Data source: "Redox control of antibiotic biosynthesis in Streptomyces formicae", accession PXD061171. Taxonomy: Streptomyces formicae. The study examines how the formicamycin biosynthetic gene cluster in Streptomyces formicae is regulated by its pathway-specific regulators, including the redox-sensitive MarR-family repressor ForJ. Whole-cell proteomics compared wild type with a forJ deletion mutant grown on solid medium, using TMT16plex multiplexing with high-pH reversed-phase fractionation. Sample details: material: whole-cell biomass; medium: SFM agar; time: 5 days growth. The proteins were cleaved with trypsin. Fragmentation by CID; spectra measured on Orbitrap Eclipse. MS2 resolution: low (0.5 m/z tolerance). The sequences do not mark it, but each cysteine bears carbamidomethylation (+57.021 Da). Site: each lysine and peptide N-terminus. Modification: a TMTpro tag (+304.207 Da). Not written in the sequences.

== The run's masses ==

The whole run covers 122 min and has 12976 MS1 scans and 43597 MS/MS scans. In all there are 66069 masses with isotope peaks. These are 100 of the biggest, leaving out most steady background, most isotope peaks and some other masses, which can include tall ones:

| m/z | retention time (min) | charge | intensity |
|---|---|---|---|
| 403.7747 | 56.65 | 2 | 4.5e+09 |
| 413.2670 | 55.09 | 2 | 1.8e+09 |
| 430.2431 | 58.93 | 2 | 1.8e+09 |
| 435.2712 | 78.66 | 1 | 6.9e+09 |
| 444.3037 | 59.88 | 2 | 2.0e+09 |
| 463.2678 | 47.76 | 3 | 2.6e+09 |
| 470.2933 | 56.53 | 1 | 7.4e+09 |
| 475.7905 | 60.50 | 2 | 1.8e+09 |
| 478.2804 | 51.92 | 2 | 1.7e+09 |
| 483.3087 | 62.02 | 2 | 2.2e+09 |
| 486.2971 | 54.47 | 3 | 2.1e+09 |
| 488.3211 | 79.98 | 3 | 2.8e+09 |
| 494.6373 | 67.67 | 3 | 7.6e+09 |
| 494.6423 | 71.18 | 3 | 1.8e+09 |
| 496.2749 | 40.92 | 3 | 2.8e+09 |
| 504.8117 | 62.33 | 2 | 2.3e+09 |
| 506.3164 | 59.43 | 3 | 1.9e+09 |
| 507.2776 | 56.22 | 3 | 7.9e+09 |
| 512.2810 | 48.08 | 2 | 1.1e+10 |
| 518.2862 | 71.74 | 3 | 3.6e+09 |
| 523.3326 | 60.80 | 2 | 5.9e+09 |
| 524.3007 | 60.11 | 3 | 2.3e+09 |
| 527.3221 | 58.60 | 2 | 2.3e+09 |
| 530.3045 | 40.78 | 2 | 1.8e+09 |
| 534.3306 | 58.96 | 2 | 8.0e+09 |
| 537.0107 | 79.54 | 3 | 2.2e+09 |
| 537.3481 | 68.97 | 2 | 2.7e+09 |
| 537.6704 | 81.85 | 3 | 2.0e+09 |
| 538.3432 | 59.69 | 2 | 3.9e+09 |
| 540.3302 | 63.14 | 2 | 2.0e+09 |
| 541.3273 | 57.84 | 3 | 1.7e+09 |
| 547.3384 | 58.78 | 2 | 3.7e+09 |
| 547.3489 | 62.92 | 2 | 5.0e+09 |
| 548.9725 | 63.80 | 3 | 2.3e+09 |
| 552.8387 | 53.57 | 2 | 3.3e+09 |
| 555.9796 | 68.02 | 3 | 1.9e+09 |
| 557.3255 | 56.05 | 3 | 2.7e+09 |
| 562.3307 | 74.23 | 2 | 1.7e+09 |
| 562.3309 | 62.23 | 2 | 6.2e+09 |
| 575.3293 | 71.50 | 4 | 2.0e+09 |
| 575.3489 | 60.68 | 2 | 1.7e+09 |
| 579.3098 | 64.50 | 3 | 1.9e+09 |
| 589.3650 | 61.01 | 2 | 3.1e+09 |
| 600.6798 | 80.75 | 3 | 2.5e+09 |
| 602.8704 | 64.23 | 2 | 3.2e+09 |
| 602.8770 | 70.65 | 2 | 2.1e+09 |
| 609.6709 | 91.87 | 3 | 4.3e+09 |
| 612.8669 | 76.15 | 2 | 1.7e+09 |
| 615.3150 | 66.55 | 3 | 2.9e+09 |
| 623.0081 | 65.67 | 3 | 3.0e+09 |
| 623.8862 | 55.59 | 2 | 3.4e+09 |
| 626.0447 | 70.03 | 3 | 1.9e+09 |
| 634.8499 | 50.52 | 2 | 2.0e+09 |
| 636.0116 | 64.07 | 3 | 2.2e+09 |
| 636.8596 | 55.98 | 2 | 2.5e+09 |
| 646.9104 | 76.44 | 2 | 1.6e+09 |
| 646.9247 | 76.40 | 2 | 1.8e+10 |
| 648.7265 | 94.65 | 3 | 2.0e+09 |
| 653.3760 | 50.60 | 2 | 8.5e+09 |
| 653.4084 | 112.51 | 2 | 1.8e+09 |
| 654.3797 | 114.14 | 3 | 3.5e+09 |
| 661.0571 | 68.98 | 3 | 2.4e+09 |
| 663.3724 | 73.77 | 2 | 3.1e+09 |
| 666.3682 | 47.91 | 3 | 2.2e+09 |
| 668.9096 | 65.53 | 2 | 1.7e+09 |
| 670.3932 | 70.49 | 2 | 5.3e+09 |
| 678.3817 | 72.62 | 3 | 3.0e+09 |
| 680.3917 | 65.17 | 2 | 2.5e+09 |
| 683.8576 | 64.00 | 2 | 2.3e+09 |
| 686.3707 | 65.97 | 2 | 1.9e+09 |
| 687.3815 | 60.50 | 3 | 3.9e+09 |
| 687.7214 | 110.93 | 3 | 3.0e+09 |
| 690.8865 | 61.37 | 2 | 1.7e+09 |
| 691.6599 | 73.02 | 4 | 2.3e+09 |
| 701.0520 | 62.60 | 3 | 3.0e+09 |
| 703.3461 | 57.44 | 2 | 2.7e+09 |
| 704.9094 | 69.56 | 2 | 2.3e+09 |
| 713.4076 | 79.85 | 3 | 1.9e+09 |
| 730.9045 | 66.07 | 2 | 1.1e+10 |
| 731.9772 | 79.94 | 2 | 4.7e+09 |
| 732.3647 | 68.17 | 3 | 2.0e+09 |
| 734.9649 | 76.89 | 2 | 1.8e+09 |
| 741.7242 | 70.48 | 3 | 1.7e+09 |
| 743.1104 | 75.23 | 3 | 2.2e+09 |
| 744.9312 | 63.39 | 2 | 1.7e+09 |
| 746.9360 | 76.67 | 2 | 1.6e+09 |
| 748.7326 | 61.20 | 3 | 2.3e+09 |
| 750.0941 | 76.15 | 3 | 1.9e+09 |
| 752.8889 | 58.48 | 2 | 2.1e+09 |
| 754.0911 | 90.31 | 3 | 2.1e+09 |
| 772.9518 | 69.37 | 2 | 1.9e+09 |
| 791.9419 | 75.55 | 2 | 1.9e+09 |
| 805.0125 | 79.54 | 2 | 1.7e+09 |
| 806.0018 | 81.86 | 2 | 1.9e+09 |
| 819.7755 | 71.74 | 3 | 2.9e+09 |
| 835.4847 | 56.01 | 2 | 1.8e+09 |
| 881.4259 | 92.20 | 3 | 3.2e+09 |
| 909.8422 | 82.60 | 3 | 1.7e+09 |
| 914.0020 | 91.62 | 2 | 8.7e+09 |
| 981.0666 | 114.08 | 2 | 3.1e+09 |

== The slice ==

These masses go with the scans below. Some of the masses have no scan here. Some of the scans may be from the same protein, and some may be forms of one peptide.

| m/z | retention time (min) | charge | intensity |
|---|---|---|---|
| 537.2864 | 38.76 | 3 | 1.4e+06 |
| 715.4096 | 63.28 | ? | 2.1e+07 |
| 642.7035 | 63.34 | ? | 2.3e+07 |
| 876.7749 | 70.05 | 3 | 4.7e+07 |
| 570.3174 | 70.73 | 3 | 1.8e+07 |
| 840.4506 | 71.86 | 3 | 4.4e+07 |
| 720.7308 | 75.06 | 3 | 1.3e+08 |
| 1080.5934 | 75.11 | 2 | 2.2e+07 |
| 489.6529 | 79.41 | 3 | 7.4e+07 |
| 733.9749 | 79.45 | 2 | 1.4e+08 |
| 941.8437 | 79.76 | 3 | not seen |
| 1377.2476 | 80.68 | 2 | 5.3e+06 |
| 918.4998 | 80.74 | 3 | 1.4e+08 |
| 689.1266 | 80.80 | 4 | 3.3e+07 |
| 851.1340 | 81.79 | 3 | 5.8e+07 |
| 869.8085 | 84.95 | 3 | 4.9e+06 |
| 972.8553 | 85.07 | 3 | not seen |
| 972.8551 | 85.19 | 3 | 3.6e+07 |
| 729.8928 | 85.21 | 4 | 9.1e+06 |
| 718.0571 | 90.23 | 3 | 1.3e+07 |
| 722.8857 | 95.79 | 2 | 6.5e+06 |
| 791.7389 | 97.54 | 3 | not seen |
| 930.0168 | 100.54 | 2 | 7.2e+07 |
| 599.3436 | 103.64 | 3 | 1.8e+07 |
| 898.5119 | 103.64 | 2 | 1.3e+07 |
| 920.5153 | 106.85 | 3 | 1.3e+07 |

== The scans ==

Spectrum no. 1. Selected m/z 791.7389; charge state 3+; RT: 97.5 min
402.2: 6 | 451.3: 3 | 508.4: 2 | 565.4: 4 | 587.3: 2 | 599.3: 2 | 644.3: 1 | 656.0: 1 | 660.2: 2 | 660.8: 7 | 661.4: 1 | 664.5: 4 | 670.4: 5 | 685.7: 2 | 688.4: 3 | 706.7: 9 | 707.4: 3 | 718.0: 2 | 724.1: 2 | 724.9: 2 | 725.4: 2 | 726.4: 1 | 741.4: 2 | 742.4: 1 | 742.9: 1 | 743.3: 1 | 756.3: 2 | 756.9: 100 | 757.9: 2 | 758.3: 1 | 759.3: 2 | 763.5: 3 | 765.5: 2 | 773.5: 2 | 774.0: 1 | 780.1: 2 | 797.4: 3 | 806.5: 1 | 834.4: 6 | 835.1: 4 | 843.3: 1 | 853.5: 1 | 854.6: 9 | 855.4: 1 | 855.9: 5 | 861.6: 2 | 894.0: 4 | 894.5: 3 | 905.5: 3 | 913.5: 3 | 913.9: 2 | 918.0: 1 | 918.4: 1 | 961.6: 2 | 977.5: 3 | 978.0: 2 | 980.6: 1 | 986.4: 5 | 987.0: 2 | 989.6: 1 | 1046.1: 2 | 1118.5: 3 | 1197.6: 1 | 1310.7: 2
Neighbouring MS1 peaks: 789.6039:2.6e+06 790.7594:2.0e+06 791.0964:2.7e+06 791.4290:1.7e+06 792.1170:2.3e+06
Identified fragments: 402.2 -> y4 | 688.4 -> y7 +TGQ | 670.4 -> b3 +AFF | 741.4 -> b4 +A | 854.6 -> b5 +L | 706.7 -> b10++ | 756.9 -> b11++ +T | 894.0 -> b14++ +TAT | 986.4 -> b16++ +GQ | 834.4 -> b13-H2O++ | 913.5 -> b15-H2O++ | 977.5 -> b16-H2O++ | 742.4 -> b4 isotope | 855.4 -> b5 isotope
Hits:
1. AFFALPAENFTTATGQPTNA: high, 90%
Protein: DNA polymerase I (polA, A0A291Q672)

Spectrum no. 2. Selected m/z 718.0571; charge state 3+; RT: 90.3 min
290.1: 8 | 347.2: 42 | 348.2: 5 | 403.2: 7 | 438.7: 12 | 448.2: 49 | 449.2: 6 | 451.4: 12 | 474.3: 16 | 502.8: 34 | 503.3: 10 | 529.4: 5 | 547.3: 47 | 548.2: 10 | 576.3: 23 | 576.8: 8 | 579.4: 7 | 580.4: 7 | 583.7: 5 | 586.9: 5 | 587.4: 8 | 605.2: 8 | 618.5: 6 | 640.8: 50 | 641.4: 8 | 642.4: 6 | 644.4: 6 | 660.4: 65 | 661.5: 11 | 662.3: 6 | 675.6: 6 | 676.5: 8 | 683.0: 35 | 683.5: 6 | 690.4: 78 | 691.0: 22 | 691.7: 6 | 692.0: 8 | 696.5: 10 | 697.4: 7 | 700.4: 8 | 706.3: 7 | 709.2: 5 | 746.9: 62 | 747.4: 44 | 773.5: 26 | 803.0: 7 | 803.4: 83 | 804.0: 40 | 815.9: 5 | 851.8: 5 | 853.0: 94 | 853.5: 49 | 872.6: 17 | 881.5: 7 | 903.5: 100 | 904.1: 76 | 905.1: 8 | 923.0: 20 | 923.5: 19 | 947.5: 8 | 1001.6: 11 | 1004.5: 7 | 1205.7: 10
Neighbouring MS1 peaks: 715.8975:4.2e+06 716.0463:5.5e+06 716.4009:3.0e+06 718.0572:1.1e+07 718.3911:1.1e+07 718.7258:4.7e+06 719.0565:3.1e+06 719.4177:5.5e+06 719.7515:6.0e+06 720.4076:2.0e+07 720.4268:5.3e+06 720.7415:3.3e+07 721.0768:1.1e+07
Identified fragments: 290.1 -> y2 +DR | 347.2 -> y3 +G | 448.2 -> y4 +T | 547.3 -> y5 +V | 660.4 -> y6 +I | 773.5 -> y7 +L | 872.6 -> y8 +V | 1001.6 -> y9 +E | 1205.7 -> y11 +GF | 676.5 -> b4 | 947.5 -> b7 +EAA | 474.3 -> b7++ | 1004.5 -> b8 +G | 576.3 -> b9++ +F | 640.8 -> b10++ +E | 690.4 -> b11++ +V | 746.9 -> b12++ +L | 803.4 -> b13++ +I | 853.0 -> b14++ +V | 903.5 -> b15++ +T | 529.4 -> y5-H2O | 587.4 -> b3-H2O | 923.0 -> b16-H2O++ | 449.2 -> y4 isotope | 548.2 -> y5 isotope | 661.5 -> y6 isotope
Hits:
1. ATQAEAAGFEVLIVTGDR: very high, 99%
Protein: DNA polymerase I (polA, A0A291Q672)

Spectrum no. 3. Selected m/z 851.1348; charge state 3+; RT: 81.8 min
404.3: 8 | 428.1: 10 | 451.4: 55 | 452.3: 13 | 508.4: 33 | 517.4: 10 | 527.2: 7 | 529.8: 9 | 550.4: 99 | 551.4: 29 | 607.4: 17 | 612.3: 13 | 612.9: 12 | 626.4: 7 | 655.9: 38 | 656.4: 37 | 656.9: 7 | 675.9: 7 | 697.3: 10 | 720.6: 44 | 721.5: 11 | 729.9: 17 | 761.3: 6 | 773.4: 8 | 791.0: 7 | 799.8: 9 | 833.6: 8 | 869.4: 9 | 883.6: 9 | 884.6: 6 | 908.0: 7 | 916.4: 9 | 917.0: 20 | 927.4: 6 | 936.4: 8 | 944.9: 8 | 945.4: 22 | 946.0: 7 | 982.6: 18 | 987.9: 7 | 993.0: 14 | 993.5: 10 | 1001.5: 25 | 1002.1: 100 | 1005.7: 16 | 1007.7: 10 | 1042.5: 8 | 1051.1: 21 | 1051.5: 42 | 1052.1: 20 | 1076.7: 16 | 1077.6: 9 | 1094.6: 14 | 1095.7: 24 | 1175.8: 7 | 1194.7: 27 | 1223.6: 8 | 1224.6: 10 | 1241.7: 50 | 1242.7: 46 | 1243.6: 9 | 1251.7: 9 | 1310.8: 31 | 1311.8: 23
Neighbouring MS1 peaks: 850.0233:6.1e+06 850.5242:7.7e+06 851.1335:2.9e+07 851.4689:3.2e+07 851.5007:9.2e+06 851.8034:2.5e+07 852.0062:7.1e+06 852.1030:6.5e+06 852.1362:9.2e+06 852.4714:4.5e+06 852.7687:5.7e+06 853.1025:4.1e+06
Identified fragments: 451.4 -> y1 +K | 550.4 -> y2 +V | 720.6 -> y4 +GI | 883.6 -> y5 +Y | 607.4 -> y8++ +TND | 1310.8 -> y9 +P | 655.9 -> y9++ | 729.9 -> y10++ +F | 773.4 -> y11++ +S | 404.3 -> b1 +V | 517.4 -> b2 +L | 1007.7 -> b8 | 1094.6 -> b9 +S | 1241.7 -> b10 +F | 916.4 -> b15++ | 944.9 -> b16++ +G | 1001.5 -> b17++ +I | 1051.5 -> b18++ +V | 1095.7 -> y7-NH3 | 1076.7 -> b9-H2O | 452.3 -> y1 isotope | 551.4 -> y2 isotope | 721.5 -> y4 isotope | 884.6 -> y5 isotope | 1077.6 -> b9-H2O isotope | 1242.7 -> b10 isotope | 1311.8 -> y9 isotope
Hits:
1. VLGTTSGSSFPTNDYGIVK: very high, 99%
Protein: Serine protease (KY5_1625c, A0A291Q580)

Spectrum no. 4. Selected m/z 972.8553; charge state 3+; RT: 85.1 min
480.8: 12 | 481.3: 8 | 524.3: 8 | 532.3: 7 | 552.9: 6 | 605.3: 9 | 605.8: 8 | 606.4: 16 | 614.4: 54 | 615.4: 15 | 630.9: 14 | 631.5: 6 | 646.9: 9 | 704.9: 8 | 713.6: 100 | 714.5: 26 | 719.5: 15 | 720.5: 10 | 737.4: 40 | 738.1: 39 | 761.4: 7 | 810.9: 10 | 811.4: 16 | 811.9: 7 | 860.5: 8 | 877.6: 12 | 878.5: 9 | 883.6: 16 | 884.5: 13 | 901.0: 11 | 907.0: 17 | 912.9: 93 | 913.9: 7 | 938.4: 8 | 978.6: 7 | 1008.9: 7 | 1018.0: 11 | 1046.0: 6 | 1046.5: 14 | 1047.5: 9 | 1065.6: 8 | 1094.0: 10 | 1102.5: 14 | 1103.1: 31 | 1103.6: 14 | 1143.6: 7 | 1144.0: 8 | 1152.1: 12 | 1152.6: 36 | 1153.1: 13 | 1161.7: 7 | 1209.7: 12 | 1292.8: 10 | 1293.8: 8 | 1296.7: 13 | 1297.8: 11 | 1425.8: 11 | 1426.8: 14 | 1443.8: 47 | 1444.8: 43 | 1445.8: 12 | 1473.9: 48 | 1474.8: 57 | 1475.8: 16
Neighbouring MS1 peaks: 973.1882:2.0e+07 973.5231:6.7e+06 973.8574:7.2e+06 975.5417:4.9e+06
Identified fragments: 614.4 -> y2 +KY | 713.6 -> y3 +V | 883.6 -> y5 +GI | 1161.7 -> y7 +DY | 1473.9 -> y10 +PTN | 737.4 -> y10++ | 811.4 -> y11++ +F | 606.4 -> b3 +TTV | 719.5 -> b4 +L | 877.6 -> b6 +GT | 978.6 -> b7 +T | 1065.6 -> b8 +S | 1209.7 -> b10 +GS | 1296.7 -> b11 +S | 1443.8 -> b12 +F | 1046.0 -> b18++ | 1102.5 -> b19++ +I | 1152.1 -> b20++ +V | 1425.8 -> b12-H2O | 615.4 -> y2 isotope | 714.5 -> y3 isotope | 1297.8 -> b11 isotope | 1444.8 -> b12 isotope
Hits:
1. TTVLGTTSGSSFPTNDYGIVKY: very high, 99%
Protein: Serine protease (KY5_1625c, A0A291Q580)

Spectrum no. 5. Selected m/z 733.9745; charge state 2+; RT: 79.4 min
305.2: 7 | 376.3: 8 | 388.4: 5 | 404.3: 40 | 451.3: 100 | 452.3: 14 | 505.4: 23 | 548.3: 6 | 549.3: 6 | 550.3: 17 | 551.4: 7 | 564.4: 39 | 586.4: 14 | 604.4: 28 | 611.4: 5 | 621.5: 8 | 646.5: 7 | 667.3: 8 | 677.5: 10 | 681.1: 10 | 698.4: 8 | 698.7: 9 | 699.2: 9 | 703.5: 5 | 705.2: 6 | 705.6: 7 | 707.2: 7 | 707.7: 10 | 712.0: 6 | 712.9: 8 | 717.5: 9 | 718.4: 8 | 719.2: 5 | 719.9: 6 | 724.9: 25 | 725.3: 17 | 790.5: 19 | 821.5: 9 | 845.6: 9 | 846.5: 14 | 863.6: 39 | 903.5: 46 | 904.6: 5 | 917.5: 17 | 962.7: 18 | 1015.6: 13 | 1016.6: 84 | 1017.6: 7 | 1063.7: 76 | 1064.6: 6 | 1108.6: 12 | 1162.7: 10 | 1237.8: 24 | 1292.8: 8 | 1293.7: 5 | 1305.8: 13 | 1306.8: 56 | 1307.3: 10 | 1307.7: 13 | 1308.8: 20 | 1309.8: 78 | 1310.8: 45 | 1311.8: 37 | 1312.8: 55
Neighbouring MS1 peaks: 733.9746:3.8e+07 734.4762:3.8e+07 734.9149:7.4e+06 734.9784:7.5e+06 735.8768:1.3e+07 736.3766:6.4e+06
Identified fragments: 451.3 -> y1 +K | 564.4 -> y2 +I | 677.5 -> y3 +L | 863.6 -> y5 +EG | 962.7 -> y6 +V | 1063.7 -> y7 +T | 404.3 -> b1 +V | 505.4 -> b2 +T | 604.4 -> b3 +V | 790.5 -> b5 +EG | 903.5 -> b6 +L | 1016.6 -> b7 +I | 717.5 -> y4-NH3 | 845.6 -> y5-H2O | 846.5 -> y5-NH3 | 586.4 -> b3-H2O | 376.3 -> a1 | 724.9 -> precursor-H2O++ | 452.3 -> y1 isotope | 904.6 -> b6 isotope | 1017.6 -> b7 isotope | 1064.6 -> y7 isotope
Hits:
1. VTVEGLIK: very high, 99%
Protein: DNA polymerase I (polA, A0A291Q672)

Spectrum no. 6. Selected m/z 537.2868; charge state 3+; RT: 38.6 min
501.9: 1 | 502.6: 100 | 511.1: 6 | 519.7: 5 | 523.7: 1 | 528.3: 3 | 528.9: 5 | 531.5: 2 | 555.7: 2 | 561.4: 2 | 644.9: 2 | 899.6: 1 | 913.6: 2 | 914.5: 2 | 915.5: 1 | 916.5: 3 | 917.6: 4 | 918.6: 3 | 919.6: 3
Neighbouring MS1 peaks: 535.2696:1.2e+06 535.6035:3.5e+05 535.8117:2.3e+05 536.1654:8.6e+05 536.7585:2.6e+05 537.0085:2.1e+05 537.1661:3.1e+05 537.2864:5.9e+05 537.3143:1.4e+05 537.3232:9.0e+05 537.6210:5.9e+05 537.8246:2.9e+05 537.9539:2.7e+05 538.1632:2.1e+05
Identified fragments: -
Hits: unidentified

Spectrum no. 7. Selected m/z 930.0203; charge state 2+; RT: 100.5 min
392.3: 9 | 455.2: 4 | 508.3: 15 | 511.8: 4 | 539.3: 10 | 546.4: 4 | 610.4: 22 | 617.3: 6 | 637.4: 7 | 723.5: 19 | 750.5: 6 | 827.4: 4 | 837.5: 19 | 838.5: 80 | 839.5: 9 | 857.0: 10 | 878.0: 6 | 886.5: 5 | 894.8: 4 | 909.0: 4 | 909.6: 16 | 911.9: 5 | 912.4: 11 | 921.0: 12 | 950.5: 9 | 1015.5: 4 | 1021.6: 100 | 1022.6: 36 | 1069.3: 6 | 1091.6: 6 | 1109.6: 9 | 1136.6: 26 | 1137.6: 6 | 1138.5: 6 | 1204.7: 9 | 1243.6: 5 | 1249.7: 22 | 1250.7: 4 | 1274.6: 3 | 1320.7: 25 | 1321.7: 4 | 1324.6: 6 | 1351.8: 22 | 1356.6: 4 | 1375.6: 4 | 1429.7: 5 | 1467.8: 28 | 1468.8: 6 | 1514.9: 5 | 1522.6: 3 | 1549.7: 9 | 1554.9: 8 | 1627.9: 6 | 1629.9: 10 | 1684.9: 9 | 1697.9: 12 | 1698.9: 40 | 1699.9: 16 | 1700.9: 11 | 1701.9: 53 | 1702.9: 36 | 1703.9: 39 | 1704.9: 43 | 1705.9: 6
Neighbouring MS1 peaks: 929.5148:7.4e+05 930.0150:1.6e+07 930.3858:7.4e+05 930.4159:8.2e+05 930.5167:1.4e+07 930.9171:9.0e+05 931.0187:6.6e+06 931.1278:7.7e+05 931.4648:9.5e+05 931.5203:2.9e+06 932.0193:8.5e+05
Identified fragments: 508.3 -> y4 | 637.4 -> y5 +E | 750.5 -> y6 +L | 837.5 -> y7 +S | 950.5 -> y8 +L | 1021.6 -> y9 +A | 1136.6 -> y10 +D | 1249.7 -> y11 +L | 1320.7 -> y12 +A | 1467.8 -> y13 +F | 392.3 -> b1 +S | 539.3 -> b2 +F | 610.4 -> b3 +A | 723.5 -> b4 +L | 838.5 -> b5 +D | 909.6 -> b6 +A | 1109.6 -> b8 +LS | 1351.8 -> b10 +LE | 1514.9 -> b11 +Y | 1627.9 -> b12 +L | 1684.9 -> b13 +G | 1091.6 -> b8-H2O | 1204.7 -> b9-H2O | 921.0 -> precursor-H2O++ | 839.5 -> b5 isotope | 1137.6 -> y10 isotope | 1250.7 -> y11 isotope | 1321.7 -> y12 isotope | 1468.8 -> y13 isotope
Hits:
1. SFALDALSLEYLGR: high, 90%
Protein: DNA polymerase I (polA, A0A291Q672)

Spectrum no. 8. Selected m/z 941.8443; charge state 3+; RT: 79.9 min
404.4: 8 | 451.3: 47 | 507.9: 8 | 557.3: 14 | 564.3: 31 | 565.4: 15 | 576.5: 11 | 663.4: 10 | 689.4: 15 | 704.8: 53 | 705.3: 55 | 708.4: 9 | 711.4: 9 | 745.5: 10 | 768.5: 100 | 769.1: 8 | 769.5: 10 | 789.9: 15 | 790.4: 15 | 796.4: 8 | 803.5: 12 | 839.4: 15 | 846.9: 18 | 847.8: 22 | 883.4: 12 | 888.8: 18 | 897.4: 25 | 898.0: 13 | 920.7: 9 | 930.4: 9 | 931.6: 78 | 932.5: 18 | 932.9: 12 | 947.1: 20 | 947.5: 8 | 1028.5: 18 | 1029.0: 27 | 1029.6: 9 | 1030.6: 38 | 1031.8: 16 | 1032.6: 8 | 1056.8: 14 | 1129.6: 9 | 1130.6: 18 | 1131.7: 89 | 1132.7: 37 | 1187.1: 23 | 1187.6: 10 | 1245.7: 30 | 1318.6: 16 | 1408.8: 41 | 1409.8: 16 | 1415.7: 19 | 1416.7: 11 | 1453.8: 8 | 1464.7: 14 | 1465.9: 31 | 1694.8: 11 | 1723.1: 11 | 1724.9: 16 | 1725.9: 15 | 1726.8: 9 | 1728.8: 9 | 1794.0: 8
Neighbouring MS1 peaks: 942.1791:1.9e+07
Identified fragments: 451.3 -> y1 +K | 564.3 -> y2 +I | 711.4 -> y3 +M(+15.99) | 768.5 -> y4 +G | 1030.6 -> y6 +VY | 1129.6 -> y7 +V | 1415.7 -> y11 | 708.4 -> y11++ | 789.9 -> y12++ +Y | 846.9 -> y13++ +N | 404.4 -> b1 +V | 576.5 -> b3 +TA | 689.4 -> b4 +L | 803.5 -> b5 +N | 1131.7 -> b8 +QTV | 1245.7 -> b9 +N | 1408.8 -> b10 +Y | 705.3 -> b10++ | 1465.9 -> b11 +G | 1694.8 -> b14 +GGD | 1794.0 -> b15 +V | 897.4 -> b15++ | 1029.0 -> b17++ +VY | 1130.6 -> b19++ +GM(+15.99) | 1187.1 -> b20++ +I | 931.6 -> b6 or y5 | 947.1 -> y15++ or b16++ | 565.4 -> y2 isotope | 1031.8 -> y6 isotope | 1132.7 -> b8 isotope | 1409.8 -> b10 isotope | 1416.7 -> y11 isotope
Hits:
1. VTALNQTVNYGGGDVVYGM(+15.99)IK: very high, 99%
Protein: Serine protease (KY5_1625c, A0A291Q580)

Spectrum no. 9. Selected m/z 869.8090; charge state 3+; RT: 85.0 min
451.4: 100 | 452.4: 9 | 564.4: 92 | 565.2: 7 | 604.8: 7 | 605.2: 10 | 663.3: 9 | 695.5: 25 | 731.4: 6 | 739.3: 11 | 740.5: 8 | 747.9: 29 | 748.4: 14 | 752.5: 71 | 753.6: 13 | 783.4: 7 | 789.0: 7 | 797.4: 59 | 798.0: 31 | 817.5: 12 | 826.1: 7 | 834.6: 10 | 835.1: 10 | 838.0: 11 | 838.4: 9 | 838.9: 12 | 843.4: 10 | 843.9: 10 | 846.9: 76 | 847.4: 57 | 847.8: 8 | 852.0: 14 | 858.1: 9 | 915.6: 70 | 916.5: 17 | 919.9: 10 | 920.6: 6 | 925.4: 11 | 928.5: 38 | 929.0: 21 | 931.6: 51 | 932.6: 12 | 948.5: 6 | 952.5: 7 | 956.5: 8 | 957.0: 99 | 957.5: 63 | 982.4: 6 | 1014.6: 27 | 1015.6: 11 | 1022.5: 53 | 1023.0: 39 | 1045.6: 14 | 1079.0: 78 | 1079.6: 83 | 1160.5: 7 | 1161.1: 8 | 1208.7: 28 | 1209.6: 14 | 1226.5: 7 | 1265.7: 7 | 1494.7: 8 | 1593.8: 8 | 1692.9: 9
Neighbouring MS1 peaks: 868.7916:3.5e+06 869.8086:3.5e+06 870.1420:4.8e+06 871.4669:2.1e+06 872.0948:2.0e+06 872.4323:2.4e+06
Relative to scan 8, the neutral mass is about 216.11 Da lighter. Shared peaks include scan 8's y1 and y2. Shifted by that mass, divided by the ion's charge: that scan's b19++ to 1022.5 (b17++ here), b20++ to 1079.0 (b18++ here).
Identified fragments: 451.4 -> y1 +K | 564.4 -> y2 +I | 695.5 -> y3 +M | 752.5 -> y4 +G | 915.6 -> y5 +Y | 1014.6 -> y6 +V | 838.9 -> y13++ | 731.4 -> b4 | 931.6 -> b6 +TV | 1045.6 -> b7 +N | 1208.7 -> b8 +Y | 1265.7 -> b9 +G | 1494.7 -> b12 +GGD | 747.9 -> b12++ | 1593.8 -> b13 +V | 797.4 -> b13++ | 1692.9 -> b14 +V | 846.9 -> b14++ | 928.5 -> b15++ +Y | 957.0 -> b16++ +G | 1022.5 -> b17++ +M | 1079.0 -> b18++ +I | 838.0 -> b14-H2O++ | 452.4 -> y1 isotope | 565.2 -> y2 isotope | 753.6 -> y4 isotope | 916.5 -> y5 isotope | 932.6 -> b6 isotope | 1015.6 -> y6 isotope | 1209.6 -> b8 isotope
Hits:
1. ALNQTVNYGGGDVVYGMIK: very high, 99%
Protein: Serine protease (KY5_1625c, A0A291Q580)

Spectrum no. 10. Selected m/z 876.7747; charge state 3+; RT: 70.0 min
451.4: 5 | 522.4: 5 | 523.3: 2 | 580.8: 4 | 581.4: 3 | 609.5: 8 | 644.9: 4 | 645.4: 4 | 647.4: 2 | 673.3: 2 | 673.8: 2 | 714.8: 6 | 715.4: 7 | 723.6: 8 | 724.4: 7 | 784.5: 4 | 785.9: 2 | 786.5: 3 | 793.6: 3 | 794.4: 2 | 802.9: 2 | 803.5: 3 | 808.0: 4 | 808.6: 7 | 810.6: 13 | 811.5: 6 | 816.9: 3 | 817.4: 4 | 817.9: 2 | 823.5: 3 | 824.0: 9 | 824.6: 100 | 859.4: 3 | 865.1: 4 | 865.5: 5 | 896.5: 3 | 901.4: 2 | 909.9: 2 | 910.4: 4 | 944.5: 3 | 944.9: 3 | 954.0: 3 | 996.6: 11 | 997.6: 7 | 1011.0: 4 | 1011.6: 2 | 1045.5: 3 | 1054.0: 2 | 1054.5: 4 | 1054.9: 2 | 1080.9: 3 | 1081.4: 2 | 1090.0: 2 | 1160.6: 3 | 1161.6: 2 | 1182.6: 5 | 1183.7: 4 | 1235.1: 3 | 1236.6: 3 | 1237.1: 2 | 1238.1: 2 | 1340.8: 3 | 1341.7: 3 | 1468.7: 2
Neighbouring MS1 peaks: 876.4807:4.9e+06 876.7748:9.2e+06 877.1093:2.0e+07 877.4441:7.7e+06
Identified fragments: 451.4 -> y1 +K | 522.4 -> y2 +A | 609.5 -> y3 +S | 810.6 -> y5 +SN | 996.6 -> y6 +W | 1182.6 -> y7 +W | 1340.8 -> y9 +GT | 647.4 -> b4 | 784.5 -> b5 +H | 1160.6 -> b8 +CTD | 580.8 -> b8++ | 644.9 -> b10++ +GA | 673.3 -> b11++ +G | 816.9 -> b13++ +TW | 909.9 -> b14++ +W | 793.6 -> y5-NH3 | 808.0 -> b13-H2O++ | 723.6 -> y4 or b12++ | 523.3 -> y2 isotope | 811.5 -> y5 isotope | 997.6 -> y6 isotope | 1161.6 -> b8 isotope | 1183.7 -> y7 isotope | 1341.7 -> y9 isotope
Hits:
1. LTAGHCTDGAGTWWSNSAK: very high, 99%
Protein: Serine protease (KY5_1625c, A0A291Q580)

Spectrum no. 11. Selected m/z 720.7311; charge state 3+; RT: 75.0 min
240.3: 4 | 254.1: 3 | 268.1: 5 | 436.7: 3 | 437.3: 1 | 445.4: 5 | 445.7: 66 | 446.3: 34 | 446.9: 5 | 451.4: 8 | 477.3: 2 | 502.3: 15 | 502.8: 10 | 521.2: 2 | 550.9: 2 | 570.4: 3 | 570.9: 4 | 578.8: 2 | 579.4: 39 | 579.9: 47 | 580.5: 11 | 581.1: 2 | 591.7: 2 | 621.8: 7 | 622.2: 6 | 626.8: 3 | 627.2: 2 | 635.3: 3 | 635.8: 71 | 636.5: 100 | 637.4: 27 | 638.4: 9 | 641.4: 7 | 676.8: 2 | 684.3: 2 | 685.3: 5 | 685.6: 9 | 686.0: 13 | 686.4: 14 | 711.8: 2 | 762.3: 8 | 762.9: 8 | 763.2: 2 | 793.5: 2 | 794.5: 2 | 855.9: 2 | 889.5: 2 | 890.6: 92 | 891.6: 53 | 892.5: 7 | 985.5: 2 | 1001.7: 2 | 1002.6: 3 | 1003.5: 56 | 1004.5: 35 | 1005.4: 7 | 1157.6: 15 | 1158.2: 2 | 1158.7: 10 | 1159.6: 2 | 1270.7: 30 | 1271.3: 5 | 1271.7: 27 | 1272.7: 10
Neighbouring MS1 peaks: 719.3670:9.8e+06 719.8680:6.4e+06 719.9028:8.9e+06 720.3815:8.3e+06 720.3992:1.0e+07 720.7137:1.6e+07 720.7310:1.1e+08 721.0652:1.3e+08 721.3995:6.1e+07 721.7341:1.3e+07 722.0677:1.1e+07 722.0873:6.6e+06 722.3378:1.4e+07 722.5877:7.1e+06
Identified fragments: 451.4 -> y1 +K | 793.5 -> y5 | 890.6 -> y6 +P | 477.3 -> b2 +GD | 762.3 -> b13++ | 445.7 -> y6++ or b6++ | 502.3 -> y7++ or b7++ | 579.4 -> y9++ or b9++ | 635.8 -> b10++ or y10++ | 1003.5 -> y7 or b7 | 1157.6 -> b9 or y9 | 1270.7 -> b10 or y10 | 891.6 -> y6 isotope
Hits:
1. GDPSDNLPGIPGVGEK: very high, 99%
Protein: DNA polymerase I (polA, A0A291Q672)

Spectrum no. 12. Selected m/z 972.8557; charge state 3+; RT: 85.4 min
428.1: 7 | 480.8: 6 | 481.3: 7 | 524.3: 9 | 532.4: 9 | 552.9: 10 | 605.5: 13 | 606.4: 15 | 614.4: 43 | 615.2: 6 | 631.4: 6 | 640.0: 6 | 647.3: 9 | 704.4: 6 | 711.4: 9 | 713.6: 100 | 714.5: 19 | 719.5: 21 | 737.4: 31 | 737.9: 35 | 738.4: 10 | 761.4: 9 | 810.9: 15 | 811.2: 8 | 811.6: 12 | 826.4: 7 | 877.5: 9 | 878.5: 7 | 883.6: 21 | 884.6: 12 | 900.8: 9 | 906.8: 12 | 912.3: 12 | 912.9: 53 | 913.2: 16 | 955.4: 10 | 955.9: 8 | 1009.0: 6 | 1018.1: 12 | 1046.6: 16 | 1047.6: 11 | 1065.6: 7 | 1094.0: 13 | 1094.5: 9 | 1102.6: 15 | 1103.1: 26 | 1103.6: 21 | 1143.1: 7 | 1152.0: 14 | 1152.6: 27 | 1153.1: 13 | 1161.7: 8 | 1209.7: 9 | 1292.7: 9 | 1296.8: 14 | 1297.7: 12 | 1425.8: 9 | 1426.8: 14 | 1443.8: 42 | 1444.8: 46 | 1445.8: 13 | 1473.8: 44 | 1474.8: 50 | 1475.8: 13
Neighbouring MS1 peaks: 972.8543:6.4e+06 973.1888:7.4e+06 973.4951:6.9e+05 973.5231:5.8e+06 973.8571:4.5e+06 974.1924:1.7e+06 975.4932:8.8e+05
The same precursor as scan 4 and at about the same time. Shared peaks include that scan's b20++, y2, y3, y5, y7, y10, y10++ and y11++.
Identified fragments: 614.4 -> y2 +KY | 713.6 -> y3 +V | 826.4 -> y4 +I | 883.6 -> y5 +G | 1046.6 -> y6 +Y | 1161.7 -> y7 +D | 1473.8 -> y10 +PTN | 737.9 -> y10++ | 810.9 -> y11++ +F | 606.4 -> b3 +TTV | 719.5 -> b4 +L | 877.5 -> b6 +GT | 1065.6 -> b8 +TS | 1209.7 -> b10 +GS | 605.5 -> b10++ | 1296.8 -> b11 +S | 1443.8 -> b12 +F | 1103.1 -> b19++ | 1152.0 -> b20++ +V | 640.0 -> b11-H2O++ | 1425.8 -> b12-H2O | 1143.1 -> b20-H2O++ | 615.2 -> y2 isotope | 714.5 -> y3 isotope | 884.6 -> y5 isotope | 1297.7 -> b11 isotope | 1444.8 -> b12 isotope | 1474.8 -> y10 isotope
Hits:
1. TTVLGTTSGSSFPTNDYGIVKY: very high, 99%
Protein: Serine protease (KY5_1625c, A0A291Q580)

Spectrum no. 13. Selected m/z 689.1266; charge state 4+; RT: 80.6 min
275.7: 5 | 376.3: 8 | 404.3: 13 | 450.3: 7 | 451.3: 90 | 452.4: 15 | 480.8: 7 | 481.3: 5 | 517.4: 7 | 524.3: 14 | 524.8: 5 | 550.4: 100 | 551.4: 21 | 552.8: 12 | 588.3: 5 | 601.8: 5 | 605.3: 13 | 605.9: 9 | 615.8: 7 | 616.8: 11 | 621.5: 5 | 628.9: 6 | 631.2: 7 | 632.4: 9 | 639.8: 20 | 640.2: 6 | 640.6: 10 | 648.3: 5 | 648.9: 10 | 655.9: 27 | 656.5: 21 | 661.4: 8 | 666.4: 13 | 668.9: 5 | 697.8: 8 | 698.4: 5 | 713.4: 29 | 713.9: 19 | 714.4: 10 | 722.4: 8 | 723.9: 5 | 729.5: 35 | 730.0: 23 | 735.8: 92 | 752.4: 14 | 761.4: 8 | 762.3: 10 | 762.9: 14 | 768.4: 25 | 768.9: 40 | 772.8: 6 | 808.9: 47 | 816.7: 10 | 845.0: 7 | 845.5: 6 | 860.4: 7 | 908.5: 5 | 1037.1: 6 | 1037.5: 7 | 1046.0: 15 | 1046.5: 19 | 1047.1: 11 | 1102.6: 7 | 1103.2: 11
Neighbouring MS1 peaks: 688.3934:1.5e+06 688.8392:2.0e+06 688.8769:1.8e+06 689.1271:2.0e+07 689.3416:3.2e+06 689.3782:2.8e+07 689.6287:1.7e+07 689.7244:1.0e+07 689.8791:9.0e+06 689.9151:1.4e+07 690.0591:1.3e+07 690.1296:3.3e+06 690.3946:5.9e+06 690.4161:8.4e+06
Relative to scan 4, this peptide measures about 163.07 Da lighter. The peaks in common include that scan's b18++ and b19++. Moved by the same mass, divided by the ion's charge: scan 4's y2 to 451.3 (y1 here), y3 to 550.4 (y2 here), y10++ to 655.9 (y9++ here), y11++ to 729.5 (y10++ here).
Identified fragments: 451.3 -> y1 +K | 550.4 -> y2 +V | 275.7 -> y2++ | 655.9 -> y9++ | 729.5 -> y10++ +F | 816.7 -> y12++ +SS | 845.0 -> y13++ +G | 605.3 -> b10++ | 648.9 -> b11++ +S | 722.4 -> b12++ +F | 1046.0 -> b18++ | 1102.6 -> b19++ +I | 588.3 -> b3-H2O | 639.8 -> b11-H2O++ | 713.4 -> b12-H2O++ | 1037.1 -> b18-H2O++ | 452.4 -> y1 isotope | 551.4 -> y2 isotope
Hits:
1. TTVLGTTSGSSFPTNDYGIVK: high, 90%
Protein: Serine protease (KY5_1625c, A0A291Q580)

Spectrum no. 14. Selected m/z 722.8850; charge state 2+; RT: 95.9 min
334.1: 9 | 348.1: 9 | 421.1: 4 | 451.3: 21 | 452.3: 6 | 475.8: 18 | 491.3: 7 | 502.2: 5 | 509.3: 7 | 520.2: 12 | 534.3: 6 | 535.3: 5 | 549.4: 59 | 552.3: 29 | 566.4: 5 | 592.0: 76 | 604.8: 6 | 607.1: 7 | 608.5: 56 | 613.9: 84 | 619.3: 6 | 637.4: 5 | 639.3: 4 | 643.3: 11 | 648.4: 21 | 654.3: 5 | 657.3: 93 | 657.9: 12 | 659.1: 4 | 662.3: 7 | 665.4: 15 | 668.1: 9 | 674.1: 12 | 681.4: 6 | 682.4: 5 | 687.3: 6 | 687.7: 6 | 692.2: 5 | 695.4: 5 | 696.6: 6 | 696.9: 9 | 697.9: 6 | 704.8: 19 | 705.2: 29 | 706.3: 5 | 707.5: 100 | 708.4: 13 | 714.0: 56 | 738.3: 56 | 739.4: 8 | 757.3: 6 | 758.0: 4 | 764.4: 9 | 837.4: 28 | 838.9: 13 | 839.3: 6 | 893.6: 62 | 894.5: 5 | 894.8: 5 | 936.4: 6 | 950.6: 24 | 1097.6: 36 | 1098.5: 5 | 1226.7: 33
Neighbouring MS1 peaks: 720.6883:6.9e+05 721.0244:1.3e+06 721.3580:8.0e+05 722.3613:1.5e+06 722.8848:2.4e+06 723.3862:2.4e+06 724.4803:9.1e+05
Identified fragments: 348.1 -> y3 +ESL | 552.3 -> y5 +GF | 681.4 -> y6 +E | 738.3 -> y7 +G | 837.4 -> y8 +V | 936.4 -> y9 +V | 509.3 -> b2 +GF | 608.5 -> b3 +V | 707.5 -> b4 +V | 764.4 -> b5 +G | 893.6 -> b6 +E | 950.6 -> b7 +G | 1097.6 -> b8 +F | 1226.7 -> b9 +E | 534.3 -> y5-H2O | 491.3 -> b2-H2O | 714.0 -> precursor-H2O++ | 708.4 -> b4 isotope | 739.4 -> y7 isotope | 894.5 -> b6 isotope | 1098.5 -> b8 isotope
Hits:
1. GFVVGEGFESL: very high, 99%
Protein: DNA polymerase I (polA, A0A291Q672)

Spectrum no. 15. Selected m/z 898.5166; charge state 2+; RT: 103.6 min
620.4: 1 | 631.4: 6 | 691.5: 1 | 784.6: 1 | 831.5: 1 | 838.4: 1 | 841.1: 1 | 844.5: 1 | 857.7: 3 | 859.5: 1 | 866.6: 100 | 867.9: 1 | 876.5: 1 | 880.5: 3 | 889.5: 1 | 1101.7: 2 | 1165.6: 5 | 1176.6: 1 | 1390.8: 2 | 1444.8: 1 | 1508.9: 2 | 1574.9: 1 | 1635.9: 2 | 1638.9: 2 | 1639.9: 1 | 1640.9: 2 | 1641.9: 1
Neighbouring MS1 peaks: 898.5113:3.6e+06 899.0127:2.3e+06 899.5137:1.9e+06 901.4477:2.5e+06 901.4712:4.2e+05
Identified fragments: 631.4 -> y5 | 620.4 -> b3 +TTL | 691.5 -> b4 +A | 1165.6 -> b8 | 1508.9 -> b11 +TLE
Hits:
1. TTLAM(+15.99)VLDTLEIR: high, 90%
Protein: DNA polymerase I (polA, A0A291Q672)

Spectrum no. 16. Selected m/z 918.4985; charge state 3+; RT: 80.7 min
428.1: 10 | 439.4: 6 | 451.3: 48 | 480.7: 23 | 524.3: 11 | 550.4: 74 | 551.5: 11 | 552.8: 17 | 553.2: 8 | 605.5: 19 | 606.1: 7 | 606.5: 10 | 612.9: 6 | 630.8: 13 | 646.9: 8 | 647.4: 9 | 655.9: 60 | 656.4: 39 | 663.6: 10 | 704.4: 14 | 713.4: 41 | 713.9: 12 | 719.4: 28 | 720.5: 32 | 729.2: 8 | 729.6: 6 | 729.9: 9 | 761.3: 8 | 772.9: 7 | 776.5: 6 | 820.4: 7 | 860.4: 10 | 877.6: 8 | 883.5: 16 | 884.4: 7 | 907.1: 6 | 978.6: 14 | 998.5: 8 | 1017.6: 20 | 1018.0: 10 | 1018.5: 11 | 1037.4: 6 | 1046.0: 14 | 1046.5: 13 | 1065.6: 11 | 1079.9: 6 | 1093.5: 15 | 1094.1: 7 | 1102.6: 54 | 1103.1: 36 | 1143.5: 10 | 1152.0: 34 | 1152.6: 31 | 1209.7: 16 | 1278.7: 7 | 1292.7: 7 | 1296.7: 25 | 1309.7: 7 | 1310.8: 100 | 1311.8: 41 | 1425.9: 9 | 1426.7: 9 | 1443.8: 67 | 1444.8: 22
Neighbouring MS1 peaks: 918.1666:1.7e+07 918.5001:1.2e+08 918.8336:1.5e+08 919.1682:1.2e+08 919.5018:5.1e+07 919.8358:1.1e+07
Same neutral mass as scan 13, at another charge and at about the same time. The peaks in common include scan 13's b10++, b18++, b19++, y1, y2, y9++ and y10++.
Identified fragments: 451.3 -> y1 +K | 550.4 -> y2 +V | 663.6 -> y3 +I | 720.5 -> y4 +G | 883.5 -> y5 +Y | 998.5 -> y6 +D | 1310.8 -> y9 +PTN | 655.9 -> y9++ | 729.9 -> y10++ +F | 772.9 -> y11++ +S | 719.4 -> b4 | 776.5 -> b5 +G | 877.6 -> b6 +T | 439.4 -> b6++ | 978.6 -> b7 +T | 1065.6 -> b8 +S | 1209.7 -> b10 +GS | 605.5 -> b10++ | 1296.7 -> b11 +S | 1443.8 -> b12 +F | 1017.6 -> b17++ | 1046.0 -> b18++ +G | 1102.6 -> b19++ +I | 1152.0 -> b20++ +V | 1292.7 -> y9-H2O | 1278.7 -> b11-H2O | 713.4 -> b12-H2O++ | 1093.5 -> b19-H2O++ | 551.5 -> y2 isotope | 884.4 -> y5 isotope | 1311.8 -> y9 isotope | 1444.8 -> b12 isotope
Hits:
1. TTVLGTTSGSSFPTNDYGIVK: very high, 99%
Protein: Serine protease (KY5_1625c, A0A291Q580)

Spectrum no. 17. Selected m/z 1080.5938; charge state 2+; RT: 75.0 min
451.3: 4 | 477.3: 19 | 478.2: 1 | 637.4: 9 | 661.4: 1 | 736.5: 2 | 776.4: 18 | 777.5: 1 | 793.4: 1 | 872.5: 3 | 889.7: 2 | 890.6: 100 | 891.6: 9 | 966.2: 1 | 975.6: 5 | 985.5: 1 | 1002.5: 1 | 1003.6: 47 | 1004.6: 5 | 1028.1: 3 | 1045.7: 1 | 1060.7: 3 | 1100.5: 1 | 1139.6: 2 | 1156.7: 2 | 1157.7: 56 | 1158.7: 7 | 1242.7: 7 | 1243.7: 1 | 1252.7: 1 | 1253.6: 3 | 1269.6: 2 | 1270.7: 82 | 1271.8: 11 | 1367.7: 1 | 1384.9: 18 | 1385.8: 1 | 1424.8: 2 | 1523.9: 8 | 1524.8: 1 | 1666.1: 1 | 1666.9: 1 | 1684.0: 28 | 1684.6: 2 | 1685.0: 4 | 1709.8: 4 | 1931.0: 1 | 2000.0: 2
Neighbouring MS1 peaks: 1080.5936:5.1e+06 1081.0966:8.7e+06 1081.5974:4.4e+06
The same neutral mass as scan 11, in a different charge state and at about the same time. Shared peaks include that scan's b2, y1 and y6.
Identified fragments: 451.3 -> y1 +K | 637.4 -> y3 +GE | 736.5 -> y4 +V | 890.6 -> y6 +PG | 1060.7 -> y8 +GI | 1157.7 -> y9 +P | 1384.9 -> y11 +NL | 1684.0 -> y14 +PSD | 477.3 -> b2 +GD | 661.4 -> b4 +PS | 776.4 -> b5 +D | 1003.6 -> b7 +NL | 1367.7 -> b11 | 1424.8 -> b12 +G | 1523.9 -> b13 +V | 1709.8 -> b15 +GE | 1253.6 -> b10-NH3 | 975.6 -> a7 | 1242.7 -> a10 | 1270.7 -> y10 or b10 | 478.2 -> b2 isotope | 777.5 -> b5 isotope | 891.6 -> y6 isotope | 1004.6 -> b7 isotope | 1158.7 -> y9 isotope | 1385.8 -> y11 isotope | 1524.8 -> b13 isotope
Hits:
1. GDPSDNLPGIPGVGEK: very high, 99%
Protein: DNA polymerase I (polA, A0A291Q672)

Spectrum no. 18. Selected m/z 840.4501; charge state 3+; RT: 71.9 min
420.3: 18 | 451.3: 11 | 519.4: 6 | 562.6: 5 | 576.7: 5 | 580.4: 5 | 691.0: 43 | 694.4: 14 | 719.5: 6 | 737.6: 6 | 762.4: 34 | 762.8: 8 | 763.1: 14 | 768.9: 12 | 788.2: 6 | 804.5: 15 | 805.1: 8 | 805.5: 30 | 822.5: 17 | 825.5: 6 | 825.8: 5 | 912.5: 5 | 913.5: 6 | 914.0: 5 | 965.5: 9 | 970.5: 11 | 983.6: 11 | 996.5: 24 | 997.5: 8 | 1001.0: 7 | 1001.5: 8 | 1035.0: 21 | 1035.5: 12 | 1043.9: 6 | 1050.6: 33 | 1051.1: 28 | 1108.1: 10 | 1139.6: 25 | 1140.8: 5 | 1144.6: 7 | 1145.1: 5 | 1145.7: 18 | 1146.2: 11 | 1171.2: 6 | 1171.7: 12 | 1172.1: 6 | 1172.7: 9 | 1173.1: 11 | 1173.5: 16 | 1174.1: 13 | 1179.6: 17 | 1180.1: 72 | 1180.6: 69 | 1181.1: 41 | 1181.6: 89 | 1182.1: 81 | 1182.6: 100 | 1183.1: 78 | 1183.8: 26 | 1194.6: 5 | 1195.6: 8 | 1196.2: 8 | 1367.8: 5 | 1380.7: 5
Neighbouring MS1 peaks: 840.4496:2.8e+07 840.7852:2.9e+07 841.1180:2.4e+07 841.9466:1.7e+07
Identified fragments: 451.3 -> y1 +K | 580.4 -> y2 +E | 694.4 -> y3 +N | 912.5 -> y5 +AF | 983.6 -> y6 +A | 1139.6 -> y8 +GV | 1367.8 -> y10 +VE | 762.4 -> y11++ +R | 1001.5 -> y16++ | 1050.6 -> y17++ +V | 420.3 -> b1 +D | 519.4 -> b2 +V | 737.6 -> b4 +AF | 996.5 -> b7 +SGD | 576.7 -> b8++ +R | 1380.7 -> b10 +VE | 691.0 -> b10++ | 768.9 -> b12++ +GV | 804.5 -> b13++ +A | 913.5 -> b15++ +AF | 970.5 -> b16++ +N | 1035.0 -> b17++ +E | 965.5 -> y15++ or y6-H2O | 997.5 -> b7 isotope | 1140.8 -> y8 isotope
Hits:
1. DVAFSGDRVEGVAAFNEK: very high, 99%
Protein: enoyl-CoA hydratase (KY5_5065, A0A291QF48)

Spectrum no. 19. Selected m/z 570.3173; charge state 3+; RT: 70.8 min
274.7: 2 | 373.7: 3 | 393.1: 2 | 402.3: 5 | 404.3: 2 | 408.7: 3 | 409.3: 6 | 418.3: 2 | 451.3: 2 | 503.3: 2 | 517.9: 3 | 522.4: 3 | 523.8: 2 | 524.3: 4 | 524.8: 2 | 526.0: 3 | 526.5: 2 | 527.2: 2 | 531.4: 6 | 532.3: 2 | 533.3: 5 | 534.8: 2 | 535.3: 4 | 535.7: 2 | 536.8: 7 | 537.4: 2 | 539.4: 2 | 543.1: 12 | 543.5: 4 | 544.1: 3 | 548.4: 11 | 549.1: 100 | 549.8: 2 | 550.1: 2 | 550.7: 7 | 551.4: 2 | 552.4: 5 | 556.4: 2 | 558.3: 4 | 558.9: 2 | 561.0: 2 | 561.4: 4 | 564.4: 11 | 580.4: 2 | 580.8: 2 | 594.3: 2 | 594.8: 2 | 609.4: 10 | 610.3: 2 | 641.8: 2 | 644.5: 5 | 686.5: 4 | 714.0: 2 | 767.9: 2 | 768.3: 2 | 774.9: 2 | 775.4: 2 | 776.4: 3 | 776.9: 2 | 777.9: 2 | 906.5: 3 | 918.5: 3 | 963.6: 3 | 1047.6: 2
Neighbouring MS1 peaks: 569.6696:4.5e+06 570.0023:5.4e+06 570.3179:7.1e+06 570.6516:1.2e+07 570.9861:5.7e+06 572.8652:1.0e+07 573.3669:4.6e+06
Identified fragments: 409.3 -> y3 +AYR | 522.4 -> y4 +L | 609.4 -> y5 +S | 373.7 -> y6++ +H | 402.3 -> y7++ +G | 918.5 -> y8 +D | 533.3 -> y9++ +M(+15.99) | 531.4 -> b2 +LL | 644.5 -> b3 +L | 906.5 -> b5 +M(+15.99)D | 963.6 -> b6 +G | 594.3 -> b8++ +HS | 686.5 -> b10++ +LA | 564.4 -> precursor-H2O+++ | 532.3 -> b2 isotope | 610.3 -> y5 isotope
Hits:
1. LLLM(+15.99)DGHSLAYR: very high, 99%
Protein: DNA polymerase I (polA, A0A291Q672)

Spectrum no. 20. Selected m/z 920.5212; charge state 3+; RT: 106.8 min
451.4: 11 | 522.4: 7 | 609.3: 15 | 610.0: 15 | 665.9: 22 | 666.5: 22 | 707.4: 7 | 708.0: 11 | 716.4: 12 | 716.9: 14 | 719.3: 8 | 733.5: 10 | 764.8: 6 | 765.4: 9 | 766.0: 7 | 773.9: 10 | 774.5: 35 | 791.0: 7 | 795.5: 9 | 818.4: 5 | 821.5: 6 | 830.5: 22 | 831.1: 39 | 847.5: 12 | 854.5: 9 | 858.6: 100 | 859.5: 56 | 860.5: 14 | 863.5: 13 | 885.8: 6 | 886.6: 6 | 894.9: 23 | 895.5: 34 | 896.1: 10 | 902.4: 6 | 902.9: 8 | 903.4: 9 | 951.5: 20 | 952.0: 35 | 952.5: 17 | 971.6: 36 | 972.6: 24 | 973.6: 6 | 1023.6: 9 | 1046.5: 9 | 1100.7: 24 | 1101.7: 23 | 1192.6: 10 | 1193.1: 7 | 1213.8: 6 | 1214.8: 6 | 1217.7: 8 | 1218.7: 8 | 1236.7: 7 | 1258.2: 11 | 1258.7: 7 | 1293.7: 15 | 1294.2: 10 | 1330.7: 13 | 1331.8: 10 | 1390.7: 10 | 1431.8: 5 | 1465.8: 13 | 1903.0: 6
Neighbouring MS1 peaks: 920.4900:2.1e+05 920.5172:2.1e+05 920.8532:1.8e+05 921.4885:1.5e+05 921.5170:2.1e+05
Identified fragments: 858.6 -> y8 | 971.6 -> y9 +L | 1100.7 -> y10 +E | 1213.8 -> y11 +I | 774.5 -> b4 | 1217.7 -> b9 | 609.3 -> b9++ | 1330.7 -> b10 +L | 665.9 -> b10++ | 1431.8 -> b11 +T | 716.4 -> b11++ | 773.9 -> b12++ +D | 830.5 -> b13++ +I | 894.9 -> b14++ +E | 952.0 -> b15++ +L | 1258.2 -> b21++ | 764.8 -> b12-H2O++ | 821.5 -> b13-H2O++ | 1192.6 -> b20-H2O++ or b20-NH3++ | 859.5 -> y8 isotope | 972.6 -> y9 isotope | 1331.8 -> b10 isotope
Hits:
1. LQEVGASDLLTDIELPTSTLLAR: very high, 99%
Protein: DNA polymerase I (polA, A0A291Q672)

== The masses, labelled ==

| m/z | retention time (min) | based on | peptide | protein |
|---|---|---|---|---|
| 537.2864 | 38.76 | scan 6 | unlabelled | - |
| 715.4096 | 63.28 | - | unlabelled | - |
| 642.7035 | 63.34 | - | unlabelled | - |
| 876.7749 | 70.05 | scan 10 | LTAGHCTDGAGTWWSNSAK | Serine protease (A0A291Q580) |
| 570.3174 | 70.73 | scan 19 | LLLM(+15.99)DGHSLAYR | polA |
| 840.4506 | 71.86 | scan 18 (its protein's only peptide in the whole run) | DVAFSGDRVEGVAAFNEK | enoyl-CoA hydratase (A0A291QF48) (rests on one peptide) |
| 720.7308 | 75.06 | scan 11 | GDPSDNLPGIPGVGEK | polA |
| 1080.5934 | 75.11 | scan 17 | GDPSDNLPGIPGVGEK | polA |
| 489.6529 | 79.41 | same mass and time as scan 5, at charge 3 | VTVEGLIK | polA |
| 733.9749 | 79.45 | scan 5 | VTVEGLIK | polA |
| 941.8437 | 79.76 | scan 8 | VTALNQTVNYGGGDVVYGM(+15.99)IK | Serine protease (A0A291Q580) |
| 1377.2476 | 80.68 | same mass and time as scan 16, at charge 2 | TTVLGTTSGSSFPTNDYGIVK | Serine protease (A0A291Q580) |
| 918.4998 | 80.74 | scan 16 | TTVLGTTSGSSFPTNDYGIVK | Serine protease (A0A291Q580) |
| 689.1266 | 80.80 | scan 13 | TTVLGTTSGSSFPTNDYGIVK | Serine protease (A0A291Q580) |
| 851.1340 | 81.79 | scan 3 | VLGTTSGSSFPTNDYGIVK | Serine protease (A0A291Q580) |
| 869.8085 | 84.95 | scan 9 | ALNQTVNYGGGDVVYGMIK | Serine protease (A0A291Q580) |
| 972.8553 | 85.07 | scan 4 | TTVLGTTSGSSFPTNDYGIVKY | Serine protease (A0A291Q580) |
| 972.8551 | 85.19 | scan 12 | TTVLGTTSGSSFPTNDYGIVKY | Serine protease (A0A291Q580) |
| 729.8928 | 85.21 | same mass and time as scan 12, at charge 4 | TTVLGTTSGSSFPTNDYGIVKY | Serine protease (A0A291Q580) |
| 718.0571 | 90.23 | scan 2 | ATQAEAAGFEVLIVTGDR | polA |
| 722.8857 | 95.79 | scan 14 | GFVVGEGFESL | polA |
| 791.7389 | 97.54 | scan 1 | AFFALPAENFTTATGQPTNA | polA |
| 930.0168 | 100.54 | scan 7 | SFALDALSLEYLGR | polA |
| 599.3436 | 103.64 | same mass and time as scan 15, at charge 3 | TTLAM(+15.99)VLDTLEIR | polA |
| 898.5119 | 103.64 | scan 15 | TTLAM(+15.99)VLDTLEIR | polA |
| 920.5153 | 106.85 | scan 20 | LQEVGASDLLTDIELPTSTLLAR | polA |

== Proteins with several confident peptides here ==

- Scans 1, 2, 5, 7, 11, 14, 15, 17, 19 and 20: 9 peptides of DNA polymerase I (polA, A0A291Q672). These scans cover residues 24-55, 139-156, 205-220, 287-299, 443-456, 501-523, 623-630 and 675-685 of its 913 residues.
- Scans 3, 4, 8, 9, 10, 12, 13 and 16: 6 peptides of Serine protease (KY5_1625c, A0A291Q580). These scans cover residues 144-184 and 226-246 of its 300 residues.